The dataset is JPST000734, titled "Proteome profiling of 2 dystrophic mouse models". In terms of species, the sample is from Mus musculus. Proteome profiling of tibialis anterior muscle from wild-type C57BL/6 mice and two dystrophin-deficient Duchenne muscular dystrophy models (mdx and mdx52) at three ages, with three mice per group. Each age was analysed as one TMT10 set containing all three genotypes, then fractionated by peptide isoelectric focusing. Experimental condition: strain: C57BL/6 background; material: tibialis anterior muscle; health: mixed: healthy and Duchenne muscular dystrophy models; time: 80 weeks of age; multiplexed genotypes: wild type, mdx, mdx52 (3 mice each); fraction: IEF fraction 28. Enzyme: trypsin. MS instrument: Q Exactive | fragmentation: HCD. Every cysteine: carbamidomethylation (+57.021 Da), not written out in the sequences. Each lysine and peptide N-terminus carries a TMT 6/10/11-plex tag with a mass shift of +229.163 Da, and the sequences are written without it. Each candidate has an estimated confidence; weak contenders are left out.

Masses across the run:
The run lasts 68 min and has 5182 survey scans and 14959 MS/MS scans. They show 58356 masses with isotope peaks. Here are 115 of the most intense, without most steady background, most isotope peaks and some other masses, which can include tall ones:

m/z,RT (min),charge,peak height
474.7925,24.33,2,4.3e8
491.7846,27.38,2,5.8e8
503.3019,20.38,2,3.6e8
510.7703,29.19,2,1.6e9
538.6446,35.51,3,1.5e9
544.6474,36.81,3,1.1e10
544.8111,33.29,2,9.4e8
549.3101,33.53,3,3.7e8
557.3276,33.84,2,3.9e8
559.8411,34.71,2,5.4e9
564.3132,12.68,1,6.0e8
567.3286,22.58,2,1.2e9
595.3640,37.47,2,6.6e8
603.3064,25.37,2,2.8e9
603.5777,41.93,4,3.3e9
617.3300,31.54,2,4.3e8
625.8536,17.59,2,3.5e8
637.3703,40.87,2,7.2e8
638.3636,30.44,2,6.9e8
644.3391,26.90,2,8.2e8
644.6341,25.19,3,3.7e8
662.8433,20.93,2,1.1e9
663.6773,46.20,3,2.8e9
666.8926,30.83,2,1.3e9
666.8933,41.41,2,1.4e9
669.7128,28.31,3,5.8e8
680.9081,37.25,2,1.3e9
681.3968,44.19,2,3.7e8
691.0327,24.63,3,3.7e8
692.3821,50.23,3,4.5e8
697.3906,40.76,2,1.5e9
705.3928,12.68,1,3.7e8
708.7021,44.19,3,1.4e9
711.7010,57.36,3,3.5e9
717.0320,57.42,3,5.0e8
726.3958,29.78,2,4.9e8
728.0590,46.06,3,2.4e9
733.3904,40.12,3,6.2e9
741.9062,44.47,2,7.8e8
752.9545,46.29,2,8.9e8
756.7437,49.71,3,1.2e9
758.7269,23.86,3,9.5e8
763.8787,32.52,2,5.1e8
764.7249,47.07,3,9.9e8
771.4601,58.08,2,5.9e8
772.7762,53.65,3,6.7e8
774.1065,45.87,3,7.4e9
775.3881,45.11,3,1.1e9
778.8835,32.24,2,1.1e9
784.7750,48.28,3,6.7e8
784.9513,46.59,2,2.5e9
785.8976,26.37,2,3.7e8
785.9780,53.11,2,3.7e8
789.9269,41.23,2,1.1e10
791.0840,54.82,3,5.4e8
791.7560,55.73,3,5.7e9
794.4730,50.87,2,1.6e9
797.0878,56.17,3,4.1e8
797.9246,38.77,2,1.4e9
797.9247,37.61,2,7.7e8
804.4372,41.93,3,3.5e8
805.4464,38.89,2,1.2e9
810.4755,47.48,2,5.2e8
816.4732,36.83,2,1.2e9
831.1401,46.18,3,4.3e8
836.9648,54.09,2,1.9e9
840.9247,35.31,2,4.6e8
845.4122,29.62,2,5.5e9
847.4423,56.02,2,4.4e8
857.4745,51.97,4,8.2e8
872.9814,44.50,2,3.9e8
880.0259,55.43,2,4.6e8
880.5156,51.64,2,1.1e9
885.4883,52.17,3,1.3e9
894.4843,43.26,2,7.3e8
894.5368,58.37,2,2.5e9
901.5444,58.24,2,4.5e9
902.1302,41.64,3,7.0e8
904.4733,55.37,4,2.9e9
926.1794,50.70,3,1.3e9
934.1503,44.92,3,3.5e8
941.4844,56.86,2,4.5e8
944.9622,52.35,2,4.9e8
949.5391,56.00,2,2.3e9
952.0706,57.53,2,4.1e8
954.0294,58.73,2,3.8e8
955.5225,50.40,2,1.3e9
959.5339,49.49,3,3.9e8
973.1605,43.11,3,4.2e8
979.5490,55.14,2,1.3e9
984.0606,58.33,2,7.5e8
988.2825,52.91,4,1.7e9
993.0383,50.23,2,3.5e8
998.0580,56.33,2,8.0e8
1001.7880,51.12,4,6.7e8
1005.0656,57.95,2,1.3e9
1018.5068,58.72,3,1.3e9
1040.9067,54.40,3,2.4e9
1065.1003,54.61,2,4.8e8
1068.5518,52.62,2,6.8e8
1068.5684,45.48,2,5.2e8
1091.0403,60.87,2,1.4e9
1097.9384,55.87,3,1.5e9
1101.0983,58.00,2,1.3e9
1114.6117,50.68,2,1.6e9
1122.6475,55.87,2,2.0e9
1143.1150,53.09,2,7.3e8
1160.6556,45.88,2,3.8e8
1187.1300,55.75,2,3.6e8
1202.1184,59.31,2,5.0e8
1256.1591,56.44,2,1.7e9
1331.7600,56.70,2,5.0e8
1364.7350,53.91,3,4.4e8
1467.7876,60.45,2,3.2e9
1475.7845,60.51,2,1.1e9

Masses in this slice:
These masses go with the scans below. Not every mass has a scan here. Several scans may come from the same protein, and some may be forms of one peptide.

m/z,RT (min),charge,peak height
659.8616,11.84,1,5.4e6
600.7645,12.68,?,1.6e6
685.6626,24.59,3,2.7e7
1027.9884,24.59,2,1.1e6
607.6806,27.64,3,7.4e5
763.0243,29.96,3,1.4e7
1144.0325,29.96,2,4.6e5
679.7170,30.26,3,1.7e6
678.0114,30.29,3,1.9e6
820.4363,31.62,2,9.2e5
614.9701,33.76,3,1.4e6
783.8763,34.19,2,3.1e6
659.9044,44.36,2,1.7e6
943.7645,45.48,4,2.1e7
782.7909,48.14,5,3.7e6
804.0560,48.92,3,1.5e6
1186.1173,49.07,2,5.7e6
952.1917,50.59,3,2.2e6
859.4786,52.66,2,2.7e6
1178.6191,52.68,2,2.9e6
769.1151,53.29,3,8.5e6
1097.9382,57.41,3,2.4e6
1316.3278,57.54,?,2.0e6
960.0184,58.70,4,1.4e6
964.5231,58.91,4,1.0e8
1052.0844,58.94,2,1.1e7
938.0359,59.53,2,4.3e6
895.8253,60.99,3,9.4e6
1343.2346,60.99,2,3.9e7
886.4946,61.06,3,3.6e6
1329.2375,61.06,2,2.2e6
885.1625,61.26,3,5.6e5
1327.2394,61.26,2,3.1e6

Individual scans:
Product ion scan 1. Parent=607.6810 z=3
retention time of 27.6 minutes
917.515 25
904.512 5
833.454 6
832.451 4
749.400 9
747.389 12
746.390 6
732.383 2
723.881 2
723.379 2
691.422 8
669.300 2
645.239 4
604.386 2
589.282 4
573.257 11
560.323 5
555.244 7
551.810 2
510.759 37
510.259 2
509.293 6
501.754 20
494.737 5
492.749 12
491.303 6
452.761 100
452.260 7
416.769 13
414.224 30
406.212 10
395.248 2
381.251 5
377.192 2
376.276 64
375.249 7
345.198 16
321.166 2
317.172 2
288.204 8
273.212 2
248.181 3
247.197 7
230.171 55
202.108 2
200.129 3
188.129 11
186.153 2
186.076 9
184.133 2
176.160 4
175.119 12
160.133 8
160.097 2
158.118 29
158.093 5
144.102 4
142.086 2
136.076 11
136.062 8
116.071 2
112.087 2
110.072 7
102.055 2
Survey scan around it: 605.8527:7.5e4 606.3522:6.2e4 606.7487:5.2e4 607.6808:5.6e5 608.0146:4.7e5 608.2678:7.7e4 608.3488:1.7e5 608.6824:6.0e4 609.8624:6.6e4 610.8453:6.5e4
Identified fragments: 452.761 b4++, 376.276 y1, 230.171 tag ion, 414.224 b2-H2O, 917.515 y6, 345.198 b1, 691.422 y4, 491.303 y2, 560.323 int. SKD, 904.512 b4, 395.248 b3++, 604.386 y3, 723.881 b9++ isotope, 102.055 imm E, 723.379 b9++
First choice: DSKDPESLDK
Conf.: firm, 99%

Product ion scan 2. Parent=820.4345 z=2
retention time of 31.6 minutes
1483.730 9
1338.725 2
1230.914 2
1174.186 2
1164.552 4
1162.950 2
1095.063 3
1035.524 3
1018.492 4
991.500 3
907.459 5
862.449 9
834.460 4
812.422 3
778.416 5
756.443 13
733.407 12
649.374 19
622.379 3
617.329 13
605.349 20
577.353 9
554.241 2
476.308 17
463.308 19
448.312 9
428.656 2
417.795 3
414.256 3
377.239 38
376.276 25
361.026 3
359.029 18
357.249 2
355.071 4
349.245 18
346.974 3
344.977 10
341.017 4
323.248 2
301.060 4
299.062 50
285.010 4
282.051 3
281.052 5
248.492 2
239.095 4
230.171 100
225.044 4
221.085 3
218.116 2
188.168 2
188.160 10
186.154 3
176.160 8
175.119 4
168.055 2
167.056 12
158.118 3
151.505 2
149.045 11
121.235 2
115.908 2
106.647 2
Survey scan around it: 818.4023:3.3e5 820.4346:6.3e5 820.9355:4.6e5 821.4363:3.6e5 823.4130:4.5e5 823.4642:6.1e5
Identified fragments: 230.171 tag ion, 377.239 b1, 376.276 y1, 605.349 b3, 649.374 y4, 463.308 y2, 349.245 a1, 476.308 b2, 733.407 b4, 577.353 a3, 448.312 a2, 862.449 b5, 907.459 y6, 778.416 y5, 1164.552 y8, 1018.492 y7-NH3, 834.460 a5, 991.500 b6, 1035.524 y7
First choice: FVEQEEGESK
Conf.: firm, 99%

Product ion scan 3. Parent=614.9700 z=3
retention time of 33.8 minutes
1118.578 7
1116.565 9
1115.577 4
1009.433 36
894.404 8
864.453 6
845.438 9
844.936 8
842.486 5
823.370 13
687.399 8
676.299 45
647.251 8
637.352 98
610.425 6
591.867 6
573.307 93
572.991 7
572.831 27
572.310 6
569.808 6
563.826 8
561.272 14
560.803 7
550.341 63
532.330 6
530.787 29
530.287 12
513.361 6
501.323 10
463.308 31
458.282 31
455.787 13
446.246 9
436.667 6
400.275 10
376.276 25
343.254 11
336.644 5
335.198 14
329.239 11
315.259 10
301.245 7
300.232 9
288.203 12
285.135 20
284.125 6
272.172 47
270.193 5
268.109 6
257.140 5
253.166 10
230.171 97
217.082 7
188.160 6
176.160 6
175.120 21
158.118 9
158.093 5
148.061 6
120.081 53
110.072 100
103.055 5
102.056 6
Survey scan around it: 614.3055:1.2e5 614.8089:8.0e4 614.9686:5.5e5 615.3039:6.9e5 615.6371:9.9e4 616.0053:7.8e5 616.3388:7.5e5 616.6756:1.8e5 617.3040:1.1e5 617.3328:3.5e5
Identified fragments: 110.072 imm H, 230.171 tag ion, 550.341 y3, 120.081 imm F, 676.299 b4, 1009.433 b7, 463.308 y2, 376.276 y1, 561.272 b3, 335.198 y4-H2O++, 823.370 b5, 446.246 b2, 894.404 b6, 687.399 y4, 102.056 imm E, 532.330 y3-H2O
First choice: SEDDFADFHSSK
Conf.: firm, 99%

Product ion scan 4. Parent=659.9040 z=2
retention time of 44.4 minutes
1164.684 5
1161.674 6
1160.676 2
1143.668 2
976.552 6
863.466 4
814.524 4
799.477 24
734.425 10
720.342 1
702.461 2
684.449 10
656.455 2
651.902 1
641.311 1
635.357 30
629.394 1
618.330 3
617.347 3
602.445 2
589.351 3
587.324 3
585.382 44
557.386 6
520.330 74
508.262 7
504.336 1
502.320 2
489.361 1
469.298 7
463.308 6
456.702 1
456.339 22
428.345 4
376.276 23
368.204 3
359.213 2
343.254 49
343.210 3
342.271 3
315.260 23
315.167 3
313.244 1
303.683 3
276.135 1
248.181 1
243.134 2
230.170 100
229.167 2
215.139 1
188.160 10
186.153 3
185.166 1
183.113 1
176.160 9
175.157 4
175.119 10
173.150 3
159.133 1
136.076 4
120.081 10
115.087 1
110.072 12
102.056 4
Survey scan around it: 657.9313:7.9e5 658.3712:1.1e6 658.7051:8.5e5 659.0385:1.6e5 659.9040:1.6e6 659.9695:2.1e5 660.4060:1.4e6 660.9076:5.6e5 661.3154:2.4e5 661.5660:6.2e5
Identified fragments: 230.170 tag ion, 520.330 y3, 343.254 b1, 585.382 b3, 635.357 y4, 799.477 b5, 376.276 y1, 315.260 a1, 456.339 b2, 734.425 y5, 684.449 b4, 976.552 y7, 463.308 y2, 557.386 a3, 102.056 imm E, 863.466 y6, 428.345 a2, 618.330 y4-NH3, 617.347 y4-H2O, 243.134 int. LE, 656.455 a4, 502.320 y3-H2O, 215.139 int. LE-CO
First choice: LLEVN[Deamidated]GSK
Conf.: firm, 99%

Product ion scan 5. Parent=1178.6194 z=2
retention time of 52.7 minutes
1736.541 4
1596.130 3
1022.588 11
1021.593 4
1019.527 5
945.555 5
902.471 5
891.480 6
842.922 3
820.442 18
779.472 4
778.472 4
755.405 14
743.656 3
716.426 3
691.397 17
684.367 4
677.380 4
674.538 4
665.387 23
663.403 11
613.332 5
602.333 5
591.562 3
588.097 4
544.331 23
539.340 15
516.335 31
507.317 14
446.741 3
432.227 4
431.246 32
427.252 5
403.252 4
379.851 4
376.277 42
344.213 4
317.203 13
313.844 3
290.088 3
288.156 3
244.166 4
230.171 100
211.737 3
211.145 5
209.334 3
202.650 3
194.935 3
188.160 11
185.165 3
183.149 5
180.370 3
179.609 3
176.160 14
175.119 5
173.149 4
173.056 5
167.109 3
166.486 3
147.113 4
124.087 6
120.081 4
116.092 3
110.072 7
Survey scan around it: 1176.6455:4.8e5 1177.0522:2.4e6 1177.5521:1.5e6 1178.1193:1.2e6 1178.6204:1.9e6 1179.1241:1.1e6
Identified fragments: 230.171 tag ion, 376.277 y1, 431.246 b2, 516.335 a3, 544.331 b3, 665.387 y4, 820.442 b5, 691.397 b4, 507.317 y2, 317.203 b1, 1022.588 y8 isotope, 663.403 a4, 891.480 b6, 779.472 y5 isotope, 120.081 imm F, 1021.593 y8, 778.472 y5, 403.252 a2
First choice: SNIFEAQEADSGVLGTMK selected as M+1
Conf.: firm, 99%

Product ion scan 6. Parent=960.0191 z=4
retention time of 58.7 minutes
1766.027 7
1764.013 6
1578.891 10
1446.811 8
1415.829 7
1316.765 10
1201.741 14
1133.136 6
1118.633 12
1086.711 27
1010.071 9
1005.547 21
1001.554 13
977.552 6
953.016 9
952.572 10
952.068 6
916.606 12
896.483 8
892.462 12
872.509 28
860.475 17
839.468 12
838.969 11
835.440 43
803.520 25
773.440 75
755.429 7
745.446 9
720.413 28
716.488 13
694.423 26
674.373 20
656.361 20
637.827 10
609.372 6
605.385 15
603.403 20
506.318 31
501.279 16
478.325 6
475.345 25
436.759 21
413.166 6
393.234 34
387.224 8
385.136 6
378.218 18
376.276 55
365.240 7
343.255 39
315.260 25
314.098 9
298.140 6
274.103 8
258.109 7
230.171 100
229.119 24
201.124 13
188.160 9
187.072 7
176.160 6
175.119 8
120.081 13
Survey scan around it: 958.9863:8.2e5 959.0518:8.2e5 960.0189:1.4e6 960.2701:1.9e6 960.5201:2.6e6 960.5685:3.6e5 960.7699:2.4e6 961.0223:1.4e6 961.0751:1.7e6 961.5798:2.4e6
Identified fragments: 230.171 tag ion, 773.440 b5, 393.234 b1, 872.509 b6, 694.423 y11++, 656.361 b4-H2O, 674.373 b4, 860.475 y8, 1001.554 b7, 120.081 imm F, 839.468 y14++ isotope, 838.969 y14++, 953.016 y16++, 745.446 a5, 175.119 y1, 274.103 int. SDA, 896.483 y15++, 258.109 int. DAA, 365.240 a1, 755.429 y19+++
First choice: YPPSVVESDAADIVFLIDSSDAVKPD[Dehydrated]GIAHIR
Conf.: speculative, 35%

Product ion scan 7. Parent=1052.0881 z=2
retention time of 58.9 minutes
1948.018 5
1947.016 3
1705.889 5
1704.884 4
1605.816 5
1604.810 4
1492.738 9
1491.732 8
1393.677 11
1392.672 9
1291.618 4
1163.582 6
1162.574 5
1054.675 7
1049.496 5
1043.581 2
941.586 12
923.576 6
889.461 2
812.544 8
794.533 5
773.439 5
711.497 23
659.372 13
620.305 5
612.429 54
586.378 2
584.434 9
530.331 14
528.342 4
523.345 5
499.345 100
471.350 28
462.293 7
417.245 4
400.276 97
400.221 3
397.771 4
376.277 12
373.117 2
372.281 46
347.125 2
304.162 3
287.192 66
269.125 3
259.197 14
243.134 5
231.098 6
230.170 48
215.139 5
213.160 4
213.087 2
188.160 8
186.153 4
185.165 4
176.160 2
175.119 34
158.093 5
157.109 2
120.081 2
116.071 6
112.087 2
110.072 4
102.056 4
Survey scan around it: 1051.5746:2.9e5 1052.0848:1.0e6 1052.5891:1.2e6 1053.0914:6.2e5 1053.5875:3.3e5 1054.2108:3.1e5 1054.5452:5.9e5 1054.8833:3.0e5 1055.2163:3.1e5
Identified fragments: 499.345 b3, 400.276 b2, 287.192 b1, 612.429 b4, 230.170 tag ion, 372.281 a2, 175.119 y1, 471.350 a3, 711.497 b5, 259.197 a1, 530.331 y4, 659.372 y5, 941.586 b7, 1393.677 y11 isotope, 584.434 a4, 1492.738 y12 isotope, 1392.672 y11, 812.544 b6, 1491.732 y12, 1054.675 b8, 1163.582 y9 isotope, 231.098 int. TE, 923.576 b7-H2O, 1605.816 y13 isotope, 243.134 int. EL, 794.533 b6-H2O, 158.093 y1-NH3, 1162.574 y9, 1049.496 y8, 215.139 int. EL-CO, 1291.618 y10, 102.056 imm E, 417.245 y3, 1604.810 y13, 213.160 int. LV, 185.165 int. LV-CO, 400.221 y3-NH3, 304.162 y2, 213.087 int. TE-H2O, 157.109 y1-H2O, 112.087 imm R-NH3, 889.461 y7
First choice: GLVIVTELCTEELLER
Conf.: firm, 99%

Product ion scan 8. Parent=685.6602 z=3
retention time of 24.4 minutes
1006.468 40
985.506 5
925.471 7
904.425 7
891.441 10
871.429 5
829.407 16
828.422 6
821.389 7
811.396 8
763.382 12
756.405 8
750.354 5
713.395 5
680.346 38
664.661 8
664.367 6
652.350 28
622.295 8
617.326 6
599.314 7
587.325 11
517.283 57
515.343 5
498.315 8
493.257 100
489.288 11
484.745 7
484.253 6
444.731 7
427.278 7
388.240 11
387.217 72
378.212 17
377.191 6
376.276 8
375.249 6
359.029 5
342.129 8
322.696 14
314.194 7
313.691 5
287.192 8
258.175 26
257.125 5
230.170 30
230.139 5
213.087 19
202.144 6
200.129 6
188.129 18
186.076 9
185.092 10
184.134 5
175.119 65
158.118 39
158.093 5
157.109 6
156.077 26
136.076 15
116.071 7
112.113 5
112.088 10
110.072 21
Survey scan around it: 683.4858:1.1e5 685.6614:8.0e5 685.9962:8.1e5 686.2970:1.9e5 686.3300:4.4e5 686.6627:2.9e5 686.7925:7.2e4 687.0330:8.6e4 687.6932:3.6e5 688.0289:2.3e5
Identified fragments: 493.257 y8++, 387.217 y6++, 175.119 y1, 517.283 b3, 1006.468 b7-CH4SO, 680.346 b4, 230.170 tag ion, 652.350 a4, 258.175 y4++, 213.087 int. DP, 378.212 y6-H2O++, 136.076 imm Y, 322.696 y5++, 763.382 b5-CH4SO, 388.240 b2, 489.288 a3, 112.088 imm R-NH3, 185.092 int. DP-CO, 891.441 b6-CH4SO, 498.315 y4-NH3, 756.405 y6-NH3, 287.192 b1, 342.129 int. PDE, 314.194 y2-NH3, 427.278 y3-NH3, 484.745 y8-NH3++, 444.731 y7++, 484.253 y8-H2O++, 157.109 y1-H2O, 985.506 y8, 515.343 y4, 871.429 y7-NH3, 313.691 y5-H2O++, 158.093 y1-NH3
First choice: GTEYM[Oxidation]QDPDEEALRR
Conf.: firm, 99%

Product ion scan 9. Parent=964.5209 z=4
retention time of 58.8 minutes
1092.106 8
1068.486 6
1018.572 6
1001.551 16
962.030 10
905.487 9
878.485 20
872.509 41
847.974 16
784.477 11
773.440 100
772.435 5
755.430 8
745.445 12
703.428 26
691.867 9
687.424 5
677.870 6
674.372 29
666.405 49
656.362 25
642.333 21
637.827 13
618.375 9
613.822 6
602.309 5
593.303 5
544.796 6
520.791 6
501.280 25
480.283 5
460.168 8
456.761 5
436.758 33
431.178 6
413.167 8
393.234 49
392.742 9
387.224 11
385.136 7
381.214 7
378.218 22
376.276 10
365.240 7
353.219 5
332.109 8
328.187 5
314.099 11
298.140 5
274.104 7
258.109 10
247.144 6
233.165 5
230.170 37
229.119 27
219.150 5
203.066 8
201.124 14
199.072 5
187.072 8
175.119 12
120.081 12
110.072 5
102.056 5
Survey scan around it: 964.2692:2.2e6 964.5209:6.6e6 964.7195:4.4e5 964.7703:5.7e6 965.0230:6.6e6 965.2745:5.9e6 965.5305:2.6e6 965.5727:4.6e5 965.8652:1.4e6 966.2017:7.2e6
Identified fragments: 773.440 b5, 393.234 b1, 666.405 y6, 872.509 b6, 230.170 tag ion, 674.372 b4, 229.119 int. VE, 703.428 y11++, 656.362 b4-H2O, 878.485 y8, 847.974 y14++, 1001.551 b7, 201.124 int. VE-CO, 175.119 y1, 745.445 a5, 120.081 imm F, 314.099 int. ESD-H2O, 258.109 int. DAA, 962.030 y16++, 618.375 y9++, 905.487 y15++, 1092.106 y18++, 755.430 b5-H2O, 203.066 int. SD, 187.072 int. DA, 332.109 int. ESD, 274.104 int. SDA, 365.240 a1, 381.214 int. PPSV, 431.178 int. VESD, 247.144 int. VF, 1018.572 y17++, 480.283 int. PPSVV, 219.150 int. VF-CO, 110.072 imm H, 328.187 int. VVE, 102.056 imm E
First choice: YPPSVVESDAADIVFLIDSSDAVKPDGIAHIR
Conf.: good, 90%

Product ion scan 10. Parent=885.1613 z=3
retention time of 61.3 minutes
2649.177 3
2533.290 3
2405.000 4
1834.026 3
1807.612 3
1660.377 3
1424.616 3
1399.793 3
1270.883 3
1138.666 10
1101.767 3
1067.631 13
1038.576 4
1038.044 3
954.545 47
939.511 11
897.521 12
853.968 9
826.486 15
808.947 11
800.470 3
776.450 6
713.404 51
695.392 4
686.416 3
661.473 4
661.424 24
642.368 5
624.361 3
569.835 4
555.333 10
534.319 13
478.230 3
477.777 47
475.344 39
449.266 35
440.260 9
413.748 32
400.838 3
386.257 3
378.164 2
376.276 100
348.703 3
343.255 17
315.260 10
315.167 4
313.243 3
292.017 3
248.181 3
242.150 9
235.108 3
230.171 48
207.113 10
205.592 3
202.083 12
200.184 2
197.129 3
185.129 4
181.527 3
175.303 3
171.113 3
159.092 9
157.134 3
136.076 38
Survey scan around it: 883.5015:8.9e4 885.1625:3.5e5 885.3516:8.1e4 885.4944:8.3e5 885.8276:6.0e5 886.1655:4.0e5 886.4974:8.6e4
Identified fragments: 376.276 y1, 713.404 b5, 230.171 tag ion, 954.545 b8, 475.344 y2, 136.076 imm Y, 661.424 y3, 343.255 b1, 826.486 b6, 1067.631 b9, 897.521 b7, 202.083 int. SN, 939.511 y5, 1138.666 b10, 207.113 int. AY-CO, 315.260 a1, 555.333 b3, 242.150 int. LAG, 159.092 imm W, 776.450 y4, 642.368 b4, 1038.576 y6, 695.392 b5-H2O, 185.129 int. AL, 315.167 int. SNL, 624.361 b4-H2O, 478.230 int. YSNL, 157.134 int. AL-CO, 235.108 int. AY, 171.113 int. GL, 378.164 int. VYD
First choice: LPDSALAGLAYSNLVYDWVK
Conf.: firm, 99%

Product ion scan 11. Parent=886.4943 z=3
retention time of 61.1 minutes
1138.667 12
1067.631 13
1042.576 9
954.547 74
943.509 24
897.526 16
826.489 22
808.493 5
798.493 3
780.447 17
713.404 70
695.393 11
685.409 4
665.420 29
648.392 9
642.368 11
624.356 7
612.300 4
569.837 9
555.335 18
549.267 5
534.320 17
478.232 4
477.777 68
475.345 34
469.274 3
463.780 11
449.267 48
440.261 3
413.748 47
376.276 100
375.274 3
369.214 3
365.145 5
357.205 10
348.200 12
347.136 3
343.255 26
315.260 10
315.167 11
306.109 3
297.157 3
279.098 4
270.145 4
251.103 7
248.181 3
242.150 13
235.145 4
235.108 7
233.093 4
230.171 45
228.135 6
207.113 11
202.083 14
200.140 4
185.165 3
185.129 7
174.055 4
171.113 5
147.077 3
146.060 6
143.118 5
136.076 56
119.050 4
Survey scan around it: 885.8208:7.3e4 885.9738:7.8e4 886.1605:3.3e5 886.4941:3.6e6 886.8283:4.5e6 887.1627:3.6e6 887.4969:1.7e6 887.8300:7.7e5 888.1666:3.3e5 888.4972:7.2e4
Relative to scan 10, this peptide measures about 4.00 Da heavier. The peaks in common include that scan's b5, b6, b7, b8, b9, b10, y1 and y2. Moved by the same mass: scan 10's y3 to 665.420, y4 to 780.447, y5 to 943.509, y6 to 1042.576.
Identified fragments: 376.276 y1, 954.547 b8, 713.404 b5, 136.076 imm Y, 230.171 tag ion, 475.345 y2, 665.420 y3, 343.255 b1, 943.509 y5, 826.489 b6, 555.335 b3, 780.447 y4, 897.526 b7, 202.083 int. SN, 1067.631 b9, 242.150 int. LAG, 1138.667 b10, 695.393 b5-H2O, 207.113 int. AY-CO, 642.368 b4, 315.167 int. SNL, 315.260 a1, 648.392 y3-NH3, 1042.576 y6, 251.103 int. YS, 624.356 b4-H2O, 185.129 int. AL, 235.108 int. AY, 228.135 int. NL, 365.145 int. YSN, 143.118 int. GL-CO, 171.113 int. GL, 685.409 a5, 279.098 int. YD, 233.093 int. YS-H2O, 478.232 int. YSNL, 200.140 int. NL-CO, 798.493 a6, 306.109 int. DW[Trp->Kynurenin], 297.157 int. SNL-H2O, 347.136 int. YSN-H2O
First choice: LPDSALAGLAYSNLVYDW[Trp->Kynurenin]VK
Conf.: good, 90%

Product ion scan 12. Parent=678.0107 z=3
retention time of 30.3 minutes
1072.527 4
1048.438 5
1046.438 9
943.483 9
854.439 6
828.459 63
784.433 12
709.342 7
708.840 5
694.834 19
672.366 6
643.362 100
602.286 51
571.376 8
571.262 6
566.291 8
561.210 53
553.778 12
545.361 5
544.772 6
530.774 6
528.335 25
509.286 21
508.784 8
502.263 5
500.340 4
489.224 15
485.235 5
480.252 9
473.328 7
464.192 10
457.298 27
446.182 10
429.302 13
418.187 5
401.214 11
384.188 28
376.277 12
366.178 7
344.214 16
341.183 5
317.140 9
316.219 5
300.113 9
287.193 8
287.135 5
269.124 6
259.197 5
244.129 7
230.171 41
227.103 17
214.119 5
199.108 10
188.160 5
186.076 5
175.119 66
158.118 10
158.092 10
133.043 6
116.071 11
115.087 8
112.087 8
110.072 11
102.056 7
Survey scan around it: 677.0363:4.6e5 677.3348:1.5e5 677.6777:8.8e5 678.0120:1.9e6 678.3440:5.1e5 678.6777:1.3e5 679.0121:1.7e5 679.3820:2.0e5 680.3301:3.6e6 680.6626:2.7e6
Identified fragments: 643.362 b5, 175.119 y1, 828.459 y8, 561.210 int. DCRE, 602.286 b9++, 230.171 tag ion, 384.188 y3-NH3, 457.298 b3, 528.335 b4, 694.834 y12++, 227.103 int. PE, 344.214 b2, 429.302 a3, 401.214 y3, 199.108 int. TP, 158.092 y1-NH3, 446.182 int. CRE, 480.252 b7++, 943.483 y9, 317.140 int. CR, 287.193 b1, 112.087 imm R-NH3, 709.342 b12++ isotope, 102.056 imm E, 672.366 y6, 544.772 b8++, 133.043 imm C(cam), 485.235 y4-NH3, 287.135 y2-NH3, 708.840 b12++, 316.219 a2, 259.197 a1, 502.263 y4, 214.119 int. GVG, 1072.527 y10, 500.340 a4
First choice: GGLADCREN[Deamidated]GVGITPER selected as M+1
Conf.: good, 90%

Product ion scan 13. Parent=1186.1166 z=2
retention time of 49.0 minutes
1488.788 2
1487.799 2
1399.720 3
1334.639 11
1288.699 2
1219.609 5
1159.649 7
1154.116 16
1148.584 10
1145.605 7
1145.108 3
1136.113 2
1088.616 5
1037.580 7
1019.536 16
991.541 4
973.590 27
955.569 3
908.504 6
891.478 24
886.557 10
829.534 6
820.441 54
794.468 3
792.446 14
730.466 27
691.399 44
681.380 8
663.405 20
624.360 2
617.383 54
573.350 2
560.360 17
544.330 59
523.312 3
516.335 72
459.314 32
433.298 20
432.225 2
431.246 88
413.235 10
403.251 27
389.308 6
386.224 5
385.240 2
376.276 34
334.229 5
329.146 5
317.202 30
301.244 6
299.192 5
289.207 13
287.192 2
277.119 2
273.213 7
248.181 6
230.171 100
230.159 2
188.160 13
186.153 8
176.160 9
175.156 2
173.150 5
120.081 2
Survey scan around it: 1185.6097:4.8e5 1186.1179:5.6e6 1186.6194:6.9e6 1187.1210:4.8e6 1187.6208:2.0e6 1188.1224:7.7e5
Identified fragments: 230.171 tag ion, 431.246 b2, 516.335 a3, 544.330 b3, 617.383 y4-CH4SO, 820.441 b5, 691.399 b4, 376.276 y1, 459.314 y2-CH4SO, 317.202 b1, 403.251 a2, 973.590 y8-CH4SO, 730.466 y5-CH4SO, 891.478 b6, 663.405 a4, 560.360 y3-CH4SO, 1154.116 precursor-CH4SO++, 1019.536 b7, 792.446 a5, 289.207 a1, 1334.639 b10, 413.235 b2-H2O, 886.557 y7-CH4SO, 1148.584 b8, 681.380 y4, 1159.649 y10-CH4SO, 1037.580 y8, 829.534 y6-CH4SO, 1088.616 y9-CH4SO, 1219.609 b9, 329.146 int. EAQ, 991.541 a7, 523.312 y2, 794.468 y5, 1288.699 y11-CH4SO, 624.360 y3, 1487.799 y13-CH4SO, 120.081 imm F, 277.119 int. FE
First choice: SNIFEAQEADSGVLGTM[Oxidation]K
Conf.: firm, 99%

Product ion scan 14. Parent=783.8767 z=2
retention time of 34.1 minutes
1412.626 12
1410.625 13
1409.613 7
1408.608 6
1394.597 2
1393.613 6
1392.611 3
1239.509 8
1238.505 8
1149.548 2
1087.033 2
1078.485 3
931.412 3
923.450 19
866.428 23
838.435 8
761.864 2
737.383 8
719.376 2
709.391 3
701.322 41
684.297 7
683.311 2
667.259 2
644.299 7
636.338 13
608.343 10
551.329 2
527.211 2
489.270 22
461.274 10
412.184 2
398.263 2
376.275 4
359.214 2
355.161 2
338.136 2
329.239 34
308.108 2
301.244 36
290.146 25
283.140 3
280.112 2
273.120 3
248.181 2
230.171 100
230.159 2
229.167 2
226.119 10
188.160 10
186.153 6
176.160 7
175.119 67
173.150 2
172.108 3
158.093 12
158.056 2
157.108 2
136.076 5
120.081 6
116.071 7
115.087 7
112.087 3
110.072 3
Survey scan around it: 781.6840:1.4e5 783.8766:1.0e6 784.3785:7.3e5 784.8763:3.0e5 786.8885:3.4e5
Identified fragments: 230.171 tag ion, 175.119 y1, 701.322 y6, 301.244 a1, 329.239 b1, 290.146 y2, 866.428 b5, 489.270 b2, 923.450 b6, 636.338 b3, 158.093 y1-NH3, 226.119 int. PQ, 608.343 a3, 461.274 a2, 737.383 b4, 1239.509 y10 isotope, 838.435 a5, 1238.505 y10, 684.297 y6-NH3, 644.299 y5, 120.081 imm F, 273.120 y2-NH3, 931.412 y8, 112.087 imm R-NH3, 709.391 a4, 283.140 int. GPQ, 1078.485 y9, 280.112 int. CF-CO, 157.108 y1-H2O, 719.376 b4-H2O, 683.311 y6-H2O, 355.161 int. PQE, 308.108 int. CF, 412.184 int. EGPQ
First choice: VCFTEGPQEDR
Conf.: firm, 99%

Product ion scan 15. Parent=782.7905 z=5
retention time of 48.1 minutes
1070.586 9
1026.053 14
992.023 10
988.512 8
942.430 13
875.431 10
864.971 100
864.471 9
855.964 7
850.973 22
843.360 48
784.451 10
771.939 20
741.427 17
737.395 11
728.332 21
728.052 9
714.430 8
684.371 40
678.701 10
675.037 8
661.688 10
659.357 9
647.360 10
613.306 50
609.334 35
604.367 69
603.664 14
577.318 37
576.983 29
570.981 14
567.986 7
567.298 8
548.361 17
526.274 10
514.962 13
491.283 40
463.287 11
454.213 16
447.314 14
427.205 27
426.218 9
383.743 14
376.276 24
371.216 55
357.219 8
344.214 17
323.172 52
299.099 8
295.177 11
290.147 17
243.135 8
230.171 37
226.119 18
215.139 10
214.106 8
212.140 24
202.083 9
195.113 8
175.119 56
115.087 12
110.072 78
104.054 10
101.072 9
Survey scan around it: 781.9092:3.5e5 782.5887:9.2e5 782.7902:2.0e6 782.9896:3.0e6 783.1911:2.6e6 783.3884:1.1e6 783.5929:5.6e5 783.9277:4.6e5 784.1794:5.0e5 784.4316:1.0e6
Identified fragments: 864.971 b11++, 110.072 imm H, 604.367 b3, 175.119 y1, 371.216 b4++, 323.172 int. PPQ, 613.306 y5, 843.360 y7, 491.283 b2, 684.371 b14+++, 230.171 tag ion, 577.318 b11+++ isotope, 609.334 b12+++, 576.983 b11+++, 427.205 y3, 728.332 y6, 771.939 b9++, 226.119 int. PQ, 741.427 b4, 344.214 b1, 290.147 y2, 454.213 int. PPQM, 1026.053 b14++, 514.962 b9+++, 942.430 y8, 463.287 a2, 215.139 int. LT, 104.054 imm M, 526.274 y4, 659.357 int. KDGE, 1070.586 b7, 202.083 int. SN, 101.072 imm Q, 728.052 b15+++, 714.430 b8++, 195.113 int. PP, 567.298 int. PPQML, 214.106 y3++, 243.135 int. LE, 855.964 b11-H2O++
First choice: NFLHLTDKDGEPPQMLLEDSNNVDDSVHDR selected as M+1
Conf.: good, 95%

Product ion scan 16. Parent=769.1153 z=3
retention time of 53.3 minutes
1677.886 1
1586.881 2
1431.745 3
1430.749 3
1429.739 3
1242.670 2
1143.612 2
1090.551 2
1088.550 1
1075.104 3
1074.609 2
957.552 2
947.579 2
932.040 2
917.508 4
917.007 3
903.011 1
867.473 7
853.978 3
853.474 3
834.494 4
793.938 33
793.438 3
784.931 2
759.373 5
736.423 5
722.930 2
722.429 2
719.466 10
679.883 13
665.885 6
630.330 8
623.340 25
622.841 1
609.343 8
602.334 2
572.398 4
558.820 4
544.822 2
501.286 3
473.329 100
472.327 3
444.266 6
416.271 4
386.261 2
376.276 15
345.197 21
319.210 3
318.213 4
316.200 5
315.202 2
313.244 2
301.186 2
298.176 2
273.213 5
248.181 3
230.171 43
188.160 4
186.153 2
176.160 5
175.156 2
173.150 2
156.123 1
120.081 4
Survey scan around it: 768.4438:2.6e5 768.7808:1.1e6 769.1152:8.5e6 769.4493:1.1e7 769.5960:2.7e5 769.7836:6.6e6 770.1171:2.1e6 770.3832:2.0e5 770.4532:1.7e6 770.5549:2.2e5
Identified fragments: 473.329 y2, 230.171 tag ion, 793.938 b10++, 623.340 b7++, 345.197 b1, 376.276 y1, 679.883 b8++, 719.466 y4, 630.330 b4, 867.473 b11++, 444.266 b2, 759.373 b5, 736.423 b9++, 416.271 a2, 558.820 b6++, 572.398 y3, 120.081 imm F, 917.508 b12++ isotope, 834.494 y5, 917.007 b12++, 501.286 b3, 602.334 a4, 947.579 y6, 1586.881 b10, 784.931 b10-H2O++
First choice: DVGEEKELLDFVPK
Conf.: firm, 99%

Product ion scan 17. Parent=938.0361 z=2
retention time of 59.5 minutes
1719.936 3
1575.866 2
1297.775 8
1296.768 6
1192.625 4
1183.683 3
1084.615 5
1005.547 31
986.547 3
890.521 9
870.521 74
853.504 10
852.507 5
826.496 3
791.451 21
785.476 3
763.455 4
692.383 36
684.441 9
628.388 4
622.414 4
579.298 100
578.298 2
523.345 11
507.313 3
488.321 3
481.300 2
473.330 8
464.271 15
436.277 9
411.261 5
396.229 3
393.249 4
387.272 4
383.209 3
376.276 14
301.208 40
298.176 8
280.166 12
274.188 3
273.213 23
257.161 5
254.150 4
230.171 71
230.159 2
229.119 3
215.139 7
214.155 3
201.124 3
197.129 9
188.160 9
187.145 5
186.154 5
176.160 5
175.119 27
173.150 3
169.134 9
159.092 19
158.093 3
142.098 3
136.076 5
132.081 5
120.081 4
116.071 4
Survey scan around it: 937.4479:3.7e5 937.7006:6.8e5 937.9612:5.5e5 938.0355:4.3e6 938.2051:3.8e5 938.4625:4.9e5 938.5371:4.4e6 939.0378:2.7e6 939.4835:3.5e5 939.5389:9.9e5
Identified fragments: 579.298 b3, 870.521 y7, 230.171 tag ion, 301.208 b1, 692.383 b4, 1005.547 b7, 175.119 y1, 273.213 a1, 791.451 b5, 159.092 imm W, 464.271 b2, 280.166 int. PVT-H2O, 684.441 y6, 436.277 a2, 169.134 int. PV-CO, 890.521 b6, 197.129 int. PV, 1297.775 y11 isotope, 298.176 int. PVT, 215.139 int. TL, 1296.768 y11, 852.507 y7-H2O, 411.261 int. PVTL, 1084.615 y9, 136.076 imm Y, 257.161 y2-NH3, 187.145 int. TL-CO, 763.455 a5, 387.272 y3, 488.321 y4, 158.093 y1-NH3, 274.188 y2, 201.124 int. VT, 1183.683 y10, 229.119 int. DL, 383.209 int. WPV
First choice: AYDLVVDWPVTLVR
Conf.: firm, 99%

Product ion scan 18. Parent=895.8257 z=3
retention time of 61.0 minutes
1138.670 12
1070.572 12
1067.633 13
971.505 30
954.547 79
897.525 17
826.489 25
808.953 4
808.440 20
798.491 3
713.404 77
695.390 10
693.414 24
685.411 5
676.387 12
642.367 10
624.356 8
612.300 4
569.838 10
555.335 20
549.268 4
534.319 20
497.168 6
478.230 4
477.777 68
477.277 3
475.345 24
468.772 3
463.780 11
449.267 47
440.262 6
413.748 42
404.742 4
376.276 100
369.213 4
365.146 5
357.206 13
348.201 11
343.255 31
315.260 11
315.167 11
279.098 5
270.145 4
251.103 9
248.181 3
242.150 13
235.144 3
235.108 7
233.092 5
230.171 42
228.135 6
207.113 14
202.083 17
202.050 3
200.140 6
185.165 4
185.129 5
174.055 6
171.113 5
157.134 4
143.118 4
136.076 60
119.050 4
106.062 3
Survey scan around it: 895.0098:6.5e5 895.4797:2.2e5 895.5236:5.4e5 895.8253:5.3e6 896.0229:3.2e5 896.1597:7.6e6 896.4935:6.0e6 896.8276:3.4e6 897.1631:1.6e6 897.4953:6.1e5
Relative to scan 10, the neutral mass is about 31.99 Da heavier. The peaks in common include that scan's b5, b6, b7, b8, b9, b10, y1 and y2. Moved by the same mass: scan 10's y3 to 693.414, y4 to 808.440, y5 to 971.505, y6 to 1070.572.
Identified fragments: 376.276 y1, 954.547 b8, 713.404 b5, 136.076 imm Y, 230.171 tag ion, 343.255 b1, 971.505 y5, 826.489 b6, 693.414 y3, 475.345 y2, 808.440 y4, 555.335 b3, 202.083 int. SN, 897.525 b7, 207.113 int. AY-CO, 242.150 int. LAG, 1067.633 b9, 676.387 y3-NH3, 1070.572 y6, 1138.670 b10, 315.167 int. SNL, 315.260 a1, 642.367 b4, 695.390 b5-H2O, 251.103 int. YS, 624.356 b4-H2O, 235.108 int. AY, 497.168 int. YDW[Dioxidation], 228.135 int. NL, 200.140 int. NL-CO, 279.098 int. YD, 685.411 a5, 233.092 int. YS-H2O, 171.113 int. GL, 365.146 int. YSN, 185.129 int. AL, 143.118 int. GL-CO, 478.230 int. YSNL, 157.134 int. AL-CO, 798.491 a6
First choice: LPDSALAGLAYSNLVYDW[Dioxidation]VK
Conf.: good, 90%

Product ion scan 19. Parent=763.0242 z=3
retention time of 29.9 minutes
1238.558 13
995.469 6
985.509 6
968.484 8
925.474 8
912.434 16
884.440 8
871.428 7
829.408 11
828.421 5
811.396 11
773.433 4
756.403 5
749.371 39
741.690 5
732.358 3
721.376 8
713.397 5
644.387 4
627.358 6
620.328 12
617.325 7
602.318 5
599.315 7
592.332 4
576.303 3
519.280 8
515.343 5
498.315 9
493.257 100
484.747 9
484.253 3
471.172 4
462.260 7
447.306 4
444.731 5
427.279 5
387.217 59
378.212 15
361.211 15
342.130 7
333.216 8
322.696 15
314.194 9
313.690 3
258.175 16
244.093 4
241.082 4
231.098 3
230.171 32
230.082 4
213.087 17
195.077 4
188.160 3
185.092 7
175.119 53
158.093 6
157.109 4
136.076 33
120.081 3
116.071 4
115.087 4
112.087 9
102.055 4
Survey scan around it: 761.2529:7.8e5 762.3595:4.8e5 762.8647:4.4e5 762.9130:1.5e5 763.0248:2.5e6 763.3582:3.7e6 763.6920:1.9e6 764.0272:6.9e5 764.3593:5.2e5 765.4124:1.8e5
Relative to scan 8, the neutral mass is about 232.09 Da heavier. The peaks in common include that scan's y1, y4, y4++, y5++, y6++, y7++, y8 and y8++. Moved by the same mass: that scan's b1 to 519.280 (b3 here), b2 to 620.328 (b4 here), b3 to 749.371 (b5 here), b4 to 912.434 (b6 here).
Identified fragments: 493.257 y8++, 387.217 y6++, 175.119 y1, 749.371 b5, 136.076 imm Y, 230.171 tag ion, 213.087 int. DP, 258.175 y4++, 912.434 b6, 378.212 y6-H2O++, 322.696 y5++, 361.211 b1, 1238.558 b9-CH4SO, 620.328 b4, 112.087 imm R-NH3, 484.747 y8-NH3++, 314.194 y2-NH3, 498.315 y4-NH3, 721.376 a5, 884.440 a6, 333.216 a1, 968.484 y8-NH3, 519.280 b3, 185.092 int. DP-CO, 871.428 y7-NH3, 342.130 int. PDE, 462.260 b2, 985.509 y8, 995.469 b7-CH4SO, 158.093 y1-NH3, 627.358 y5-NH3, 756.403 y6-NH3, 515.343 y4, 427.279 y3-NH3, 741.690 precursor-CH4SO+++, 444.731 y7++, 602.318 b4-H2O, 471.172 int. PDEE, 244.093 int. QD, 102.055 imm E, 592.332 a4, 773.433 y6, 157.109 y1-H2O, 644.387 y5, 313.690 y5-H2O++, 484.253 y8-H2O++, 231.098 int. TE
First choice: MTGTEYM[Oxidation]QDPDEEALRR
Conf.: firm, 99%

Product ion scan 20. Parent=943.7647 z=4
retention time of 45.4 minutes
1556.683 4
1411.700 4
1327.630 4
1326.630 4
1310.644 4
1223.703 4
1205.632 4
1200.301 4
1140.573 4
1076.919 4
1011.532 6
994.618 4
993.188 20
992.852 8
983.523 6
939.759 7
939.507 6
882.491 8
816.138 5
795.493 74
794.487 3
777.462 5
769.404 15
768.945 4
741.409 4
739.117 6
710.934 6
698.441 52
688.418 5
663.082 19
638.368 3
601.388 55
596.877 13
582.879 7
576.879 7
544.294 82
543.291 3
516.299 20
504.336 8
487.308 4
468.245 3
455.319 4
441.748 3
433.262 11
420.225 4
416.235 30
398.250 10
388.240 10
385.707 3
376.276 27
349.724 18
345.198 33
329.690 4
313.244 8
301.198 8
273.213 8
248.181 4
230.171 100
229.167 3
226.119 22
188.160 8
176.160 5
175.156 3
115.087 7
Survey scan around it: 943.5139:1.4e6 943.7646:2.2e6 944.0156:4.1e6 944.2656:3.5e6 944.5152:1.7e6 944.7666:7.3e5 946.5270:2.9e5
Identified fragments: 230.171 tag ion, 544.294 b3, 795.493 y5, 601.388 y3, 698.441 y4, 345.198 b1, 416.235 b2, 376.276 y1, 226.119 int. QP, 516.299 a3, 993.188 b20+++ isotope, 663.082 y11+++, 349.724 y4++, 769.404 b5, 398.250 y5++, 388.240 a2, 882.491 b6, 992.852 b20+++, 301.198 y3++, 504.336 y2, 576.879 y6++, 739.117 y13+++, 1011.532 b7, 777.462 y14+++, 487.308 y2-NH3, 1556.683 b12, 741.409 a5, 1327.630 b10 isotope, 1140.573 b8, 455.319 int. KP, 1326.630 b10, 420.225 int. PPPQ, 468.245 int. PQLE
First choice: DAQPQLEEADDDLDSKLNYKPPPQK selected as M+1
Conf.: fair, 80%
Alternative assignments: DAQPQLEEADDDLDSKLN[Deamidated]YKPPPQK, speculative, 10%

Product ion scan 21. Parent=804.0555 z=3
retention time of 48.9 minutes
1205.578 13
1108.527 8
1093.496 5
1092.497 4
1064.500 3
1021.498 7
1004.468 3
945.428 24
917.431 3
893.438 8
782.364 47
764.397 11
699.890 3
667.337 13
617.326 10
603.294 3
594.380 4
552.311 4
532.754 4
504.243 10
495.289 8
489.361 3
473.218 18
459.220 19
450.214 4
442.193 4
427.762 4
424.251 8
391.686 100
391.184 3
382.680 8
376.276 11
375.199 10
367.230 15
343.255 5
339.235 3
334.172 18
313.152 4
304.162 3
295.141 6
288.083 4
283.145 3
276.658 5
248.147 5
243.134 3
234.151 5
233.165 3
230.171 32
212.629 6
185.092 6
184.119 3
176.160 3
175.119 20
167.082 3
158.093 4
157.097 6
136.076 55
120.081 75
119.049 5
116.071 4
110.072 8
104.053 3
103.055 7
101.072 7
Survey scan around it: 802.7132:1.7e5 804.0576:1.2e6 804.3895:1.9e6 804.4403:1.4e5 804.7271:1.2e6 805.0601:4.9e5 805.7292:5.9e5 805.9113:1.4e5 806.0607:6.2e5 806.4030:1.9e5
Identified fragments: 391.686 b6++, 120.081 imm F, 136.076 imm Y, 782.364 b6, 230.171 tag ion, 945.428 b7, 175.119 y1, 334.172 b5++, 473.218 b7++, 367.230 b1, 667.337 b5, 1205.578 b9, 764.397 y6, 504.243 y4, 375.199 y3, 617.326 y5, 382.680 b6-H2O++, 424.251 b2, 110.072 imm H, 893.438 y7, 1108.527 y9, 495.289 b3, 101.072 imm Q, 1021.498 y8, 185.092 int. PS, 212.629 b2++, 295.141 int. PSQ-H2O, 157.097 int. PS-CO, 248.147 b3++, 276.658 b4++, 1093.496 b8 isotope, 1092.497 b8, 288.083 int. GDD, 158.093 y1-NH3, 442.193 int. PSQE, 313.152 int. PSQ, 552.311 b4, 917.431 a7, 1064.500 a8, 339.235 a1, 1004.468 y8-NH3, 304.162 y2, 167.082 int. PS-H2O, 184.119 b1++, 603.294 b9++, 243.134 int. LE
First choice: HGAGDDYFIPSQEFLEAER
Conf.: firm, 99%

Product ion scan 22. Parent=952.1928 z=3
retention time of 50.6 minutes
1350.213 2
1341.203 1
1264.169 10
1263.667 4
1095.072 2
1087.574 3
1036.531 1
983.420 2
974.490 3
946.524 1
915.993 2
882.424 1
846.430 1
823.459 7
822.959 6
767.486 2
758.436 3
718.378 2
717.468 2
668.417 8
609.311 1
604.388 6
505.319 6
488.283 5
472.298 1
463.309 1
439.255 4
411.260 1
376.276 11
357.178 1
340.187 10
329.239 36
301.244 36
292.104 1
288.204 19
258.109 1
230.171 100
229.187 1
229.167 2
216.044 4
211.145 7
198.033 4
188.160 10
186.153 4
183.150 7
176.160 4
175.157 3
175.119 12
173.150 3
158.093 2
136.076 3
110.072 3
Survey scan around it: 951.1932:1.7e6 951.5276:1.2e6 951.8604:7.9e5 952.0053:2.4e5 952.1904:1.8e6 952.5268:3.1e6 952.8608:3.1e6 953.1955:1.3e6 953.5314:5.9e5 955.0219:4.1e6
Identified fragments: 230.171 tag ion, 301.244 a1, 329.239 b1, 288.204 y2, 175.119 y1, 1264.169 y20++ isotope, 340.187 int. PLE, 668.417 b4, 823.459 y12++ isotope, 822.959 y12++, 488.283 y4, 1263.667 y20++, 439.255 int. PLEV, 758.436 y11++, 974.490 y8, 1087.574 y9, 915.993 y14++, 158.093 y1-NH3, 767.486 b5, 718.378 y6, 357.178 int. EVQ, 946.524 precursor-NH3+++, 846.430 y7
First choice: VPLEVQEADEAKLQQTEAELR
Conf.: firm, 99%

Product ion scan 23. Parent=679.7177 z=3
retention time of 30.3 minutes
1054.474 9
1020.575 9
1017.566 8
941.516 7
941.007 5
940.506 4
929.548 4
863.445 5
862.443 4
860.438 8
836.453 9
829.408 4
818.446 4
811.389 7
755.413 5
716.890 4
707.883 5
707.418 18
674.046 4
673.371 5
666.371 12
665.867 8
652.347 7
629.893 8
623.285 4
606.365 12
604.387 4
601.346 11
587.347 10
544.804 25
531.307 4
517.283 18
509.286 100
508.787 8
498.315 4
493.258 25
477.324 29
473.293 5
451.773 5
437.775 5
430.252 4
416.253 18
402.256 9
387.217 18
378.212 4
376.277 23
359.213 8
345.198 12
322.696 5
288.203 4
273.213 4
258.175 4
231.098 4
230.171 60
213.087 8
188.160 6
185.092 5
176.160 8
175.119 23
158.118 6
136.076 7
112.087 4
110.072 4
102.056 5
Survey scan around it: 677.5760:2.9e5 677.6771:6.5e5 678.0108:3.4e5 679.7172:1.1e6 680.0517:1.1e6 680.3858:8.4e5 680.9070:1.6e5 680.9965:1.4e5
Identified fragments: 509.286 b5++, 230.171 tag ion, 477.324 y2, 544.804 b6++, 376.277 y1, 416.253 b3++, 707.418 y4, 345.198 b1, 606.365 y3, 666.371 b8++ isotope, 601.346 b7++, 836.453 y5, 1020.575 y7, 213.087 int. ET-H2O, 1017.566 b5, 665.867 b8++, 451.773 b4++, 707.883 b9-NH3++, 102.056 imm E, 673.371 int. KEAD, 818.446 y5-H2O, 674.046 precursor-NH3+++, 231.098 int. ET
First choice: DKEADALETETK
Conf.: firm, 99%

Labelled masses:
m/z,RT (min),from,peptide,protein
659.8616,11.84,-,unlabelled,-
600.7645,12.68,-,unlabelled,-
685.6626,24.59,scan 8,GTEYM[Oxidation]QDPDEEALRR,Ldb3
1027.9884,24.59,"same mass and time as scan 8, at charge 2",GTEYM[Oxidation]QDPDEEALRR,Ldb3
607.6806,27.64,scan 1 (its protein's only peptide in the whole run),DSKDPESLDK,Map4 (rests on one peptide)
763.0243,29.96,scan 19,MTGTEYM[Oxidation]QDPDEEALRR,Ldb3
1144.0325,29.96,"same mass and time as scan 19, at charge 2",MTGTEYM[Oxidation]QDPDEEALRR,Ldb3
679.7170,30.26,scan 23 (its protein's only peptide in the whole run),DKEADALETETK,Phldb1 (rests on one peptide)
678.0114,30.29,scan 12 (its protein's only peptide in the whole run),GGLADCREN[Deamidated]GVGITPER selected as M+1,Map4 (rests on one peptide)
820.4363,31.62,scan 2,FVEQEEGESK,Apobec2
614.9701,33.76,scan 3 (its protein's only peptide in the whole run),SEDDFADFHSSK,Synrg (rests on one peptide)
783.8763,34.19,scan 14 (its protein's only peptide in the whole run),VCFTEGPQEDR,CEFIP (rests on one peptide)
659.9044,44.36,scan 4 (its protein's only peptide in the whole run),LLEVN[Deamidated]GSK,Mtmr6 (rests on one peptide)
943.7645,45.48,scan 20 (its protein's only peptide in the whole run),DAQPQLEEADDDLDSKLNYKPPPQK selected as M+1 (uncertain),Arhgdib (rests on one peptide)
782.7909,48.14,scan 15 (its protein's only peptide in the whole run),NFLHLTDKDGEPPQMLLEDSNNVDDSVHDR selected as M+1,Usp47 (rests on one peptide)
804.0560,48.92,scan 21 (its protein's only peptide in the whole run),HGAGDDYFIPSQEFLEAER,Sparcl1 (rests on one peptide)
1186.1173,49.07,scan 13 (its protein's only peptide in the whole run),SNIFEAQEADSGVLGTM[Oxidation]K,Ehbp1l1 (rests on one peptide)
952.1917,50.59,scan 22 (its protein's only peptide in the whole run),VPLEVQEADEAKLQQTEAELR,Vars1 (rests on one peptide)
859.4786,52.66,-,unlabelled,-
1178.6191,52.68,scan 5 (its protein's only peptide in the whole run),SNIFEAQEADSGVLGTMK selected as M+1,Ehbp1l1 (rests on one peptide)
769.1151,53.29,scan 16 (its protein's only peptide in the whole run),DVGEEKELLDFVPK,Ank1 (rests on one peptide)
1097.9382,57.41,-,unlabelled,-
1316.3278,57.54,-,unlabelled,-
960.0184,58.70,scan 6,YPPSVVESDAADIVFLIDSSDAVKPD[Dehydrated]GIAHIR (only a guess),"Col6a3, if the peptide is right"
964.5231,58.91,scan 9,YPPSVVESDAADIVFLIDSSDAVKPDGIAHIR,Col6a3
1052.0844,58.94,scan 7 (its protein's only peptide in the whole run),GLVIVTELCTEELLER,Speg (rests on one peptide)
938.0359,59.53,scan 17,AYDLVVDWPVTLVR,Ndufb10
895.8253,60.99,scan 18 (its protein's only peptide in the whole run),LPDSALAGLAYSNLVYDW[Dioxidation]VK,Hhatl (rests on one peptide)
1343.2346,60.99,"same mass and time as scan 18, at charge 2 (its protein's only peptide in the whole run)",LPDSALAGLAYSNLVYDW[Dioxidation]VK,Hhatl (rests on one peptide)
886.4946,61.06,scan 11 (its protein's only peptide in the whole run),LPDSALAGLAYSNLVYDW[Trp->Kynurenin]VK,Hhatl (rests on one peptide)
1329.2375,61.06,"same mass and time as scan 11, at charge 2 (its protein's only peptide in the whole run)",LPDSALAGLAYSNLVYDW[Trp->Kynurenin]VK,Hhatl (rests on one peptide)
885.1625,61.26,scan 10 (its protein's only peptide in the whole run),LPDSALAGLAYSNLVYDWVK,Hhatl (rests on one peptide)
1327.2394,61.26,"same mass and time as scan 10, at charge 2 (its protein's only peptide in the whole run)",LPDSALAGLAYSNLVYDWVK,Hhatl (rests on one peptide)

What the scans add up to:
- Scans 1 and 12: 2 peptides of Microtubule-associated protein (Map4, A0A0G2JFH2). These scans cover residues 847-863 and 960-969 of its 1441 residues.
- Scans 8 and 19: 2 peptides of LIM domain-binding protein 3 (Ldb3, Q9JKS4). These scans cover residues 278-294 of its 723 residues.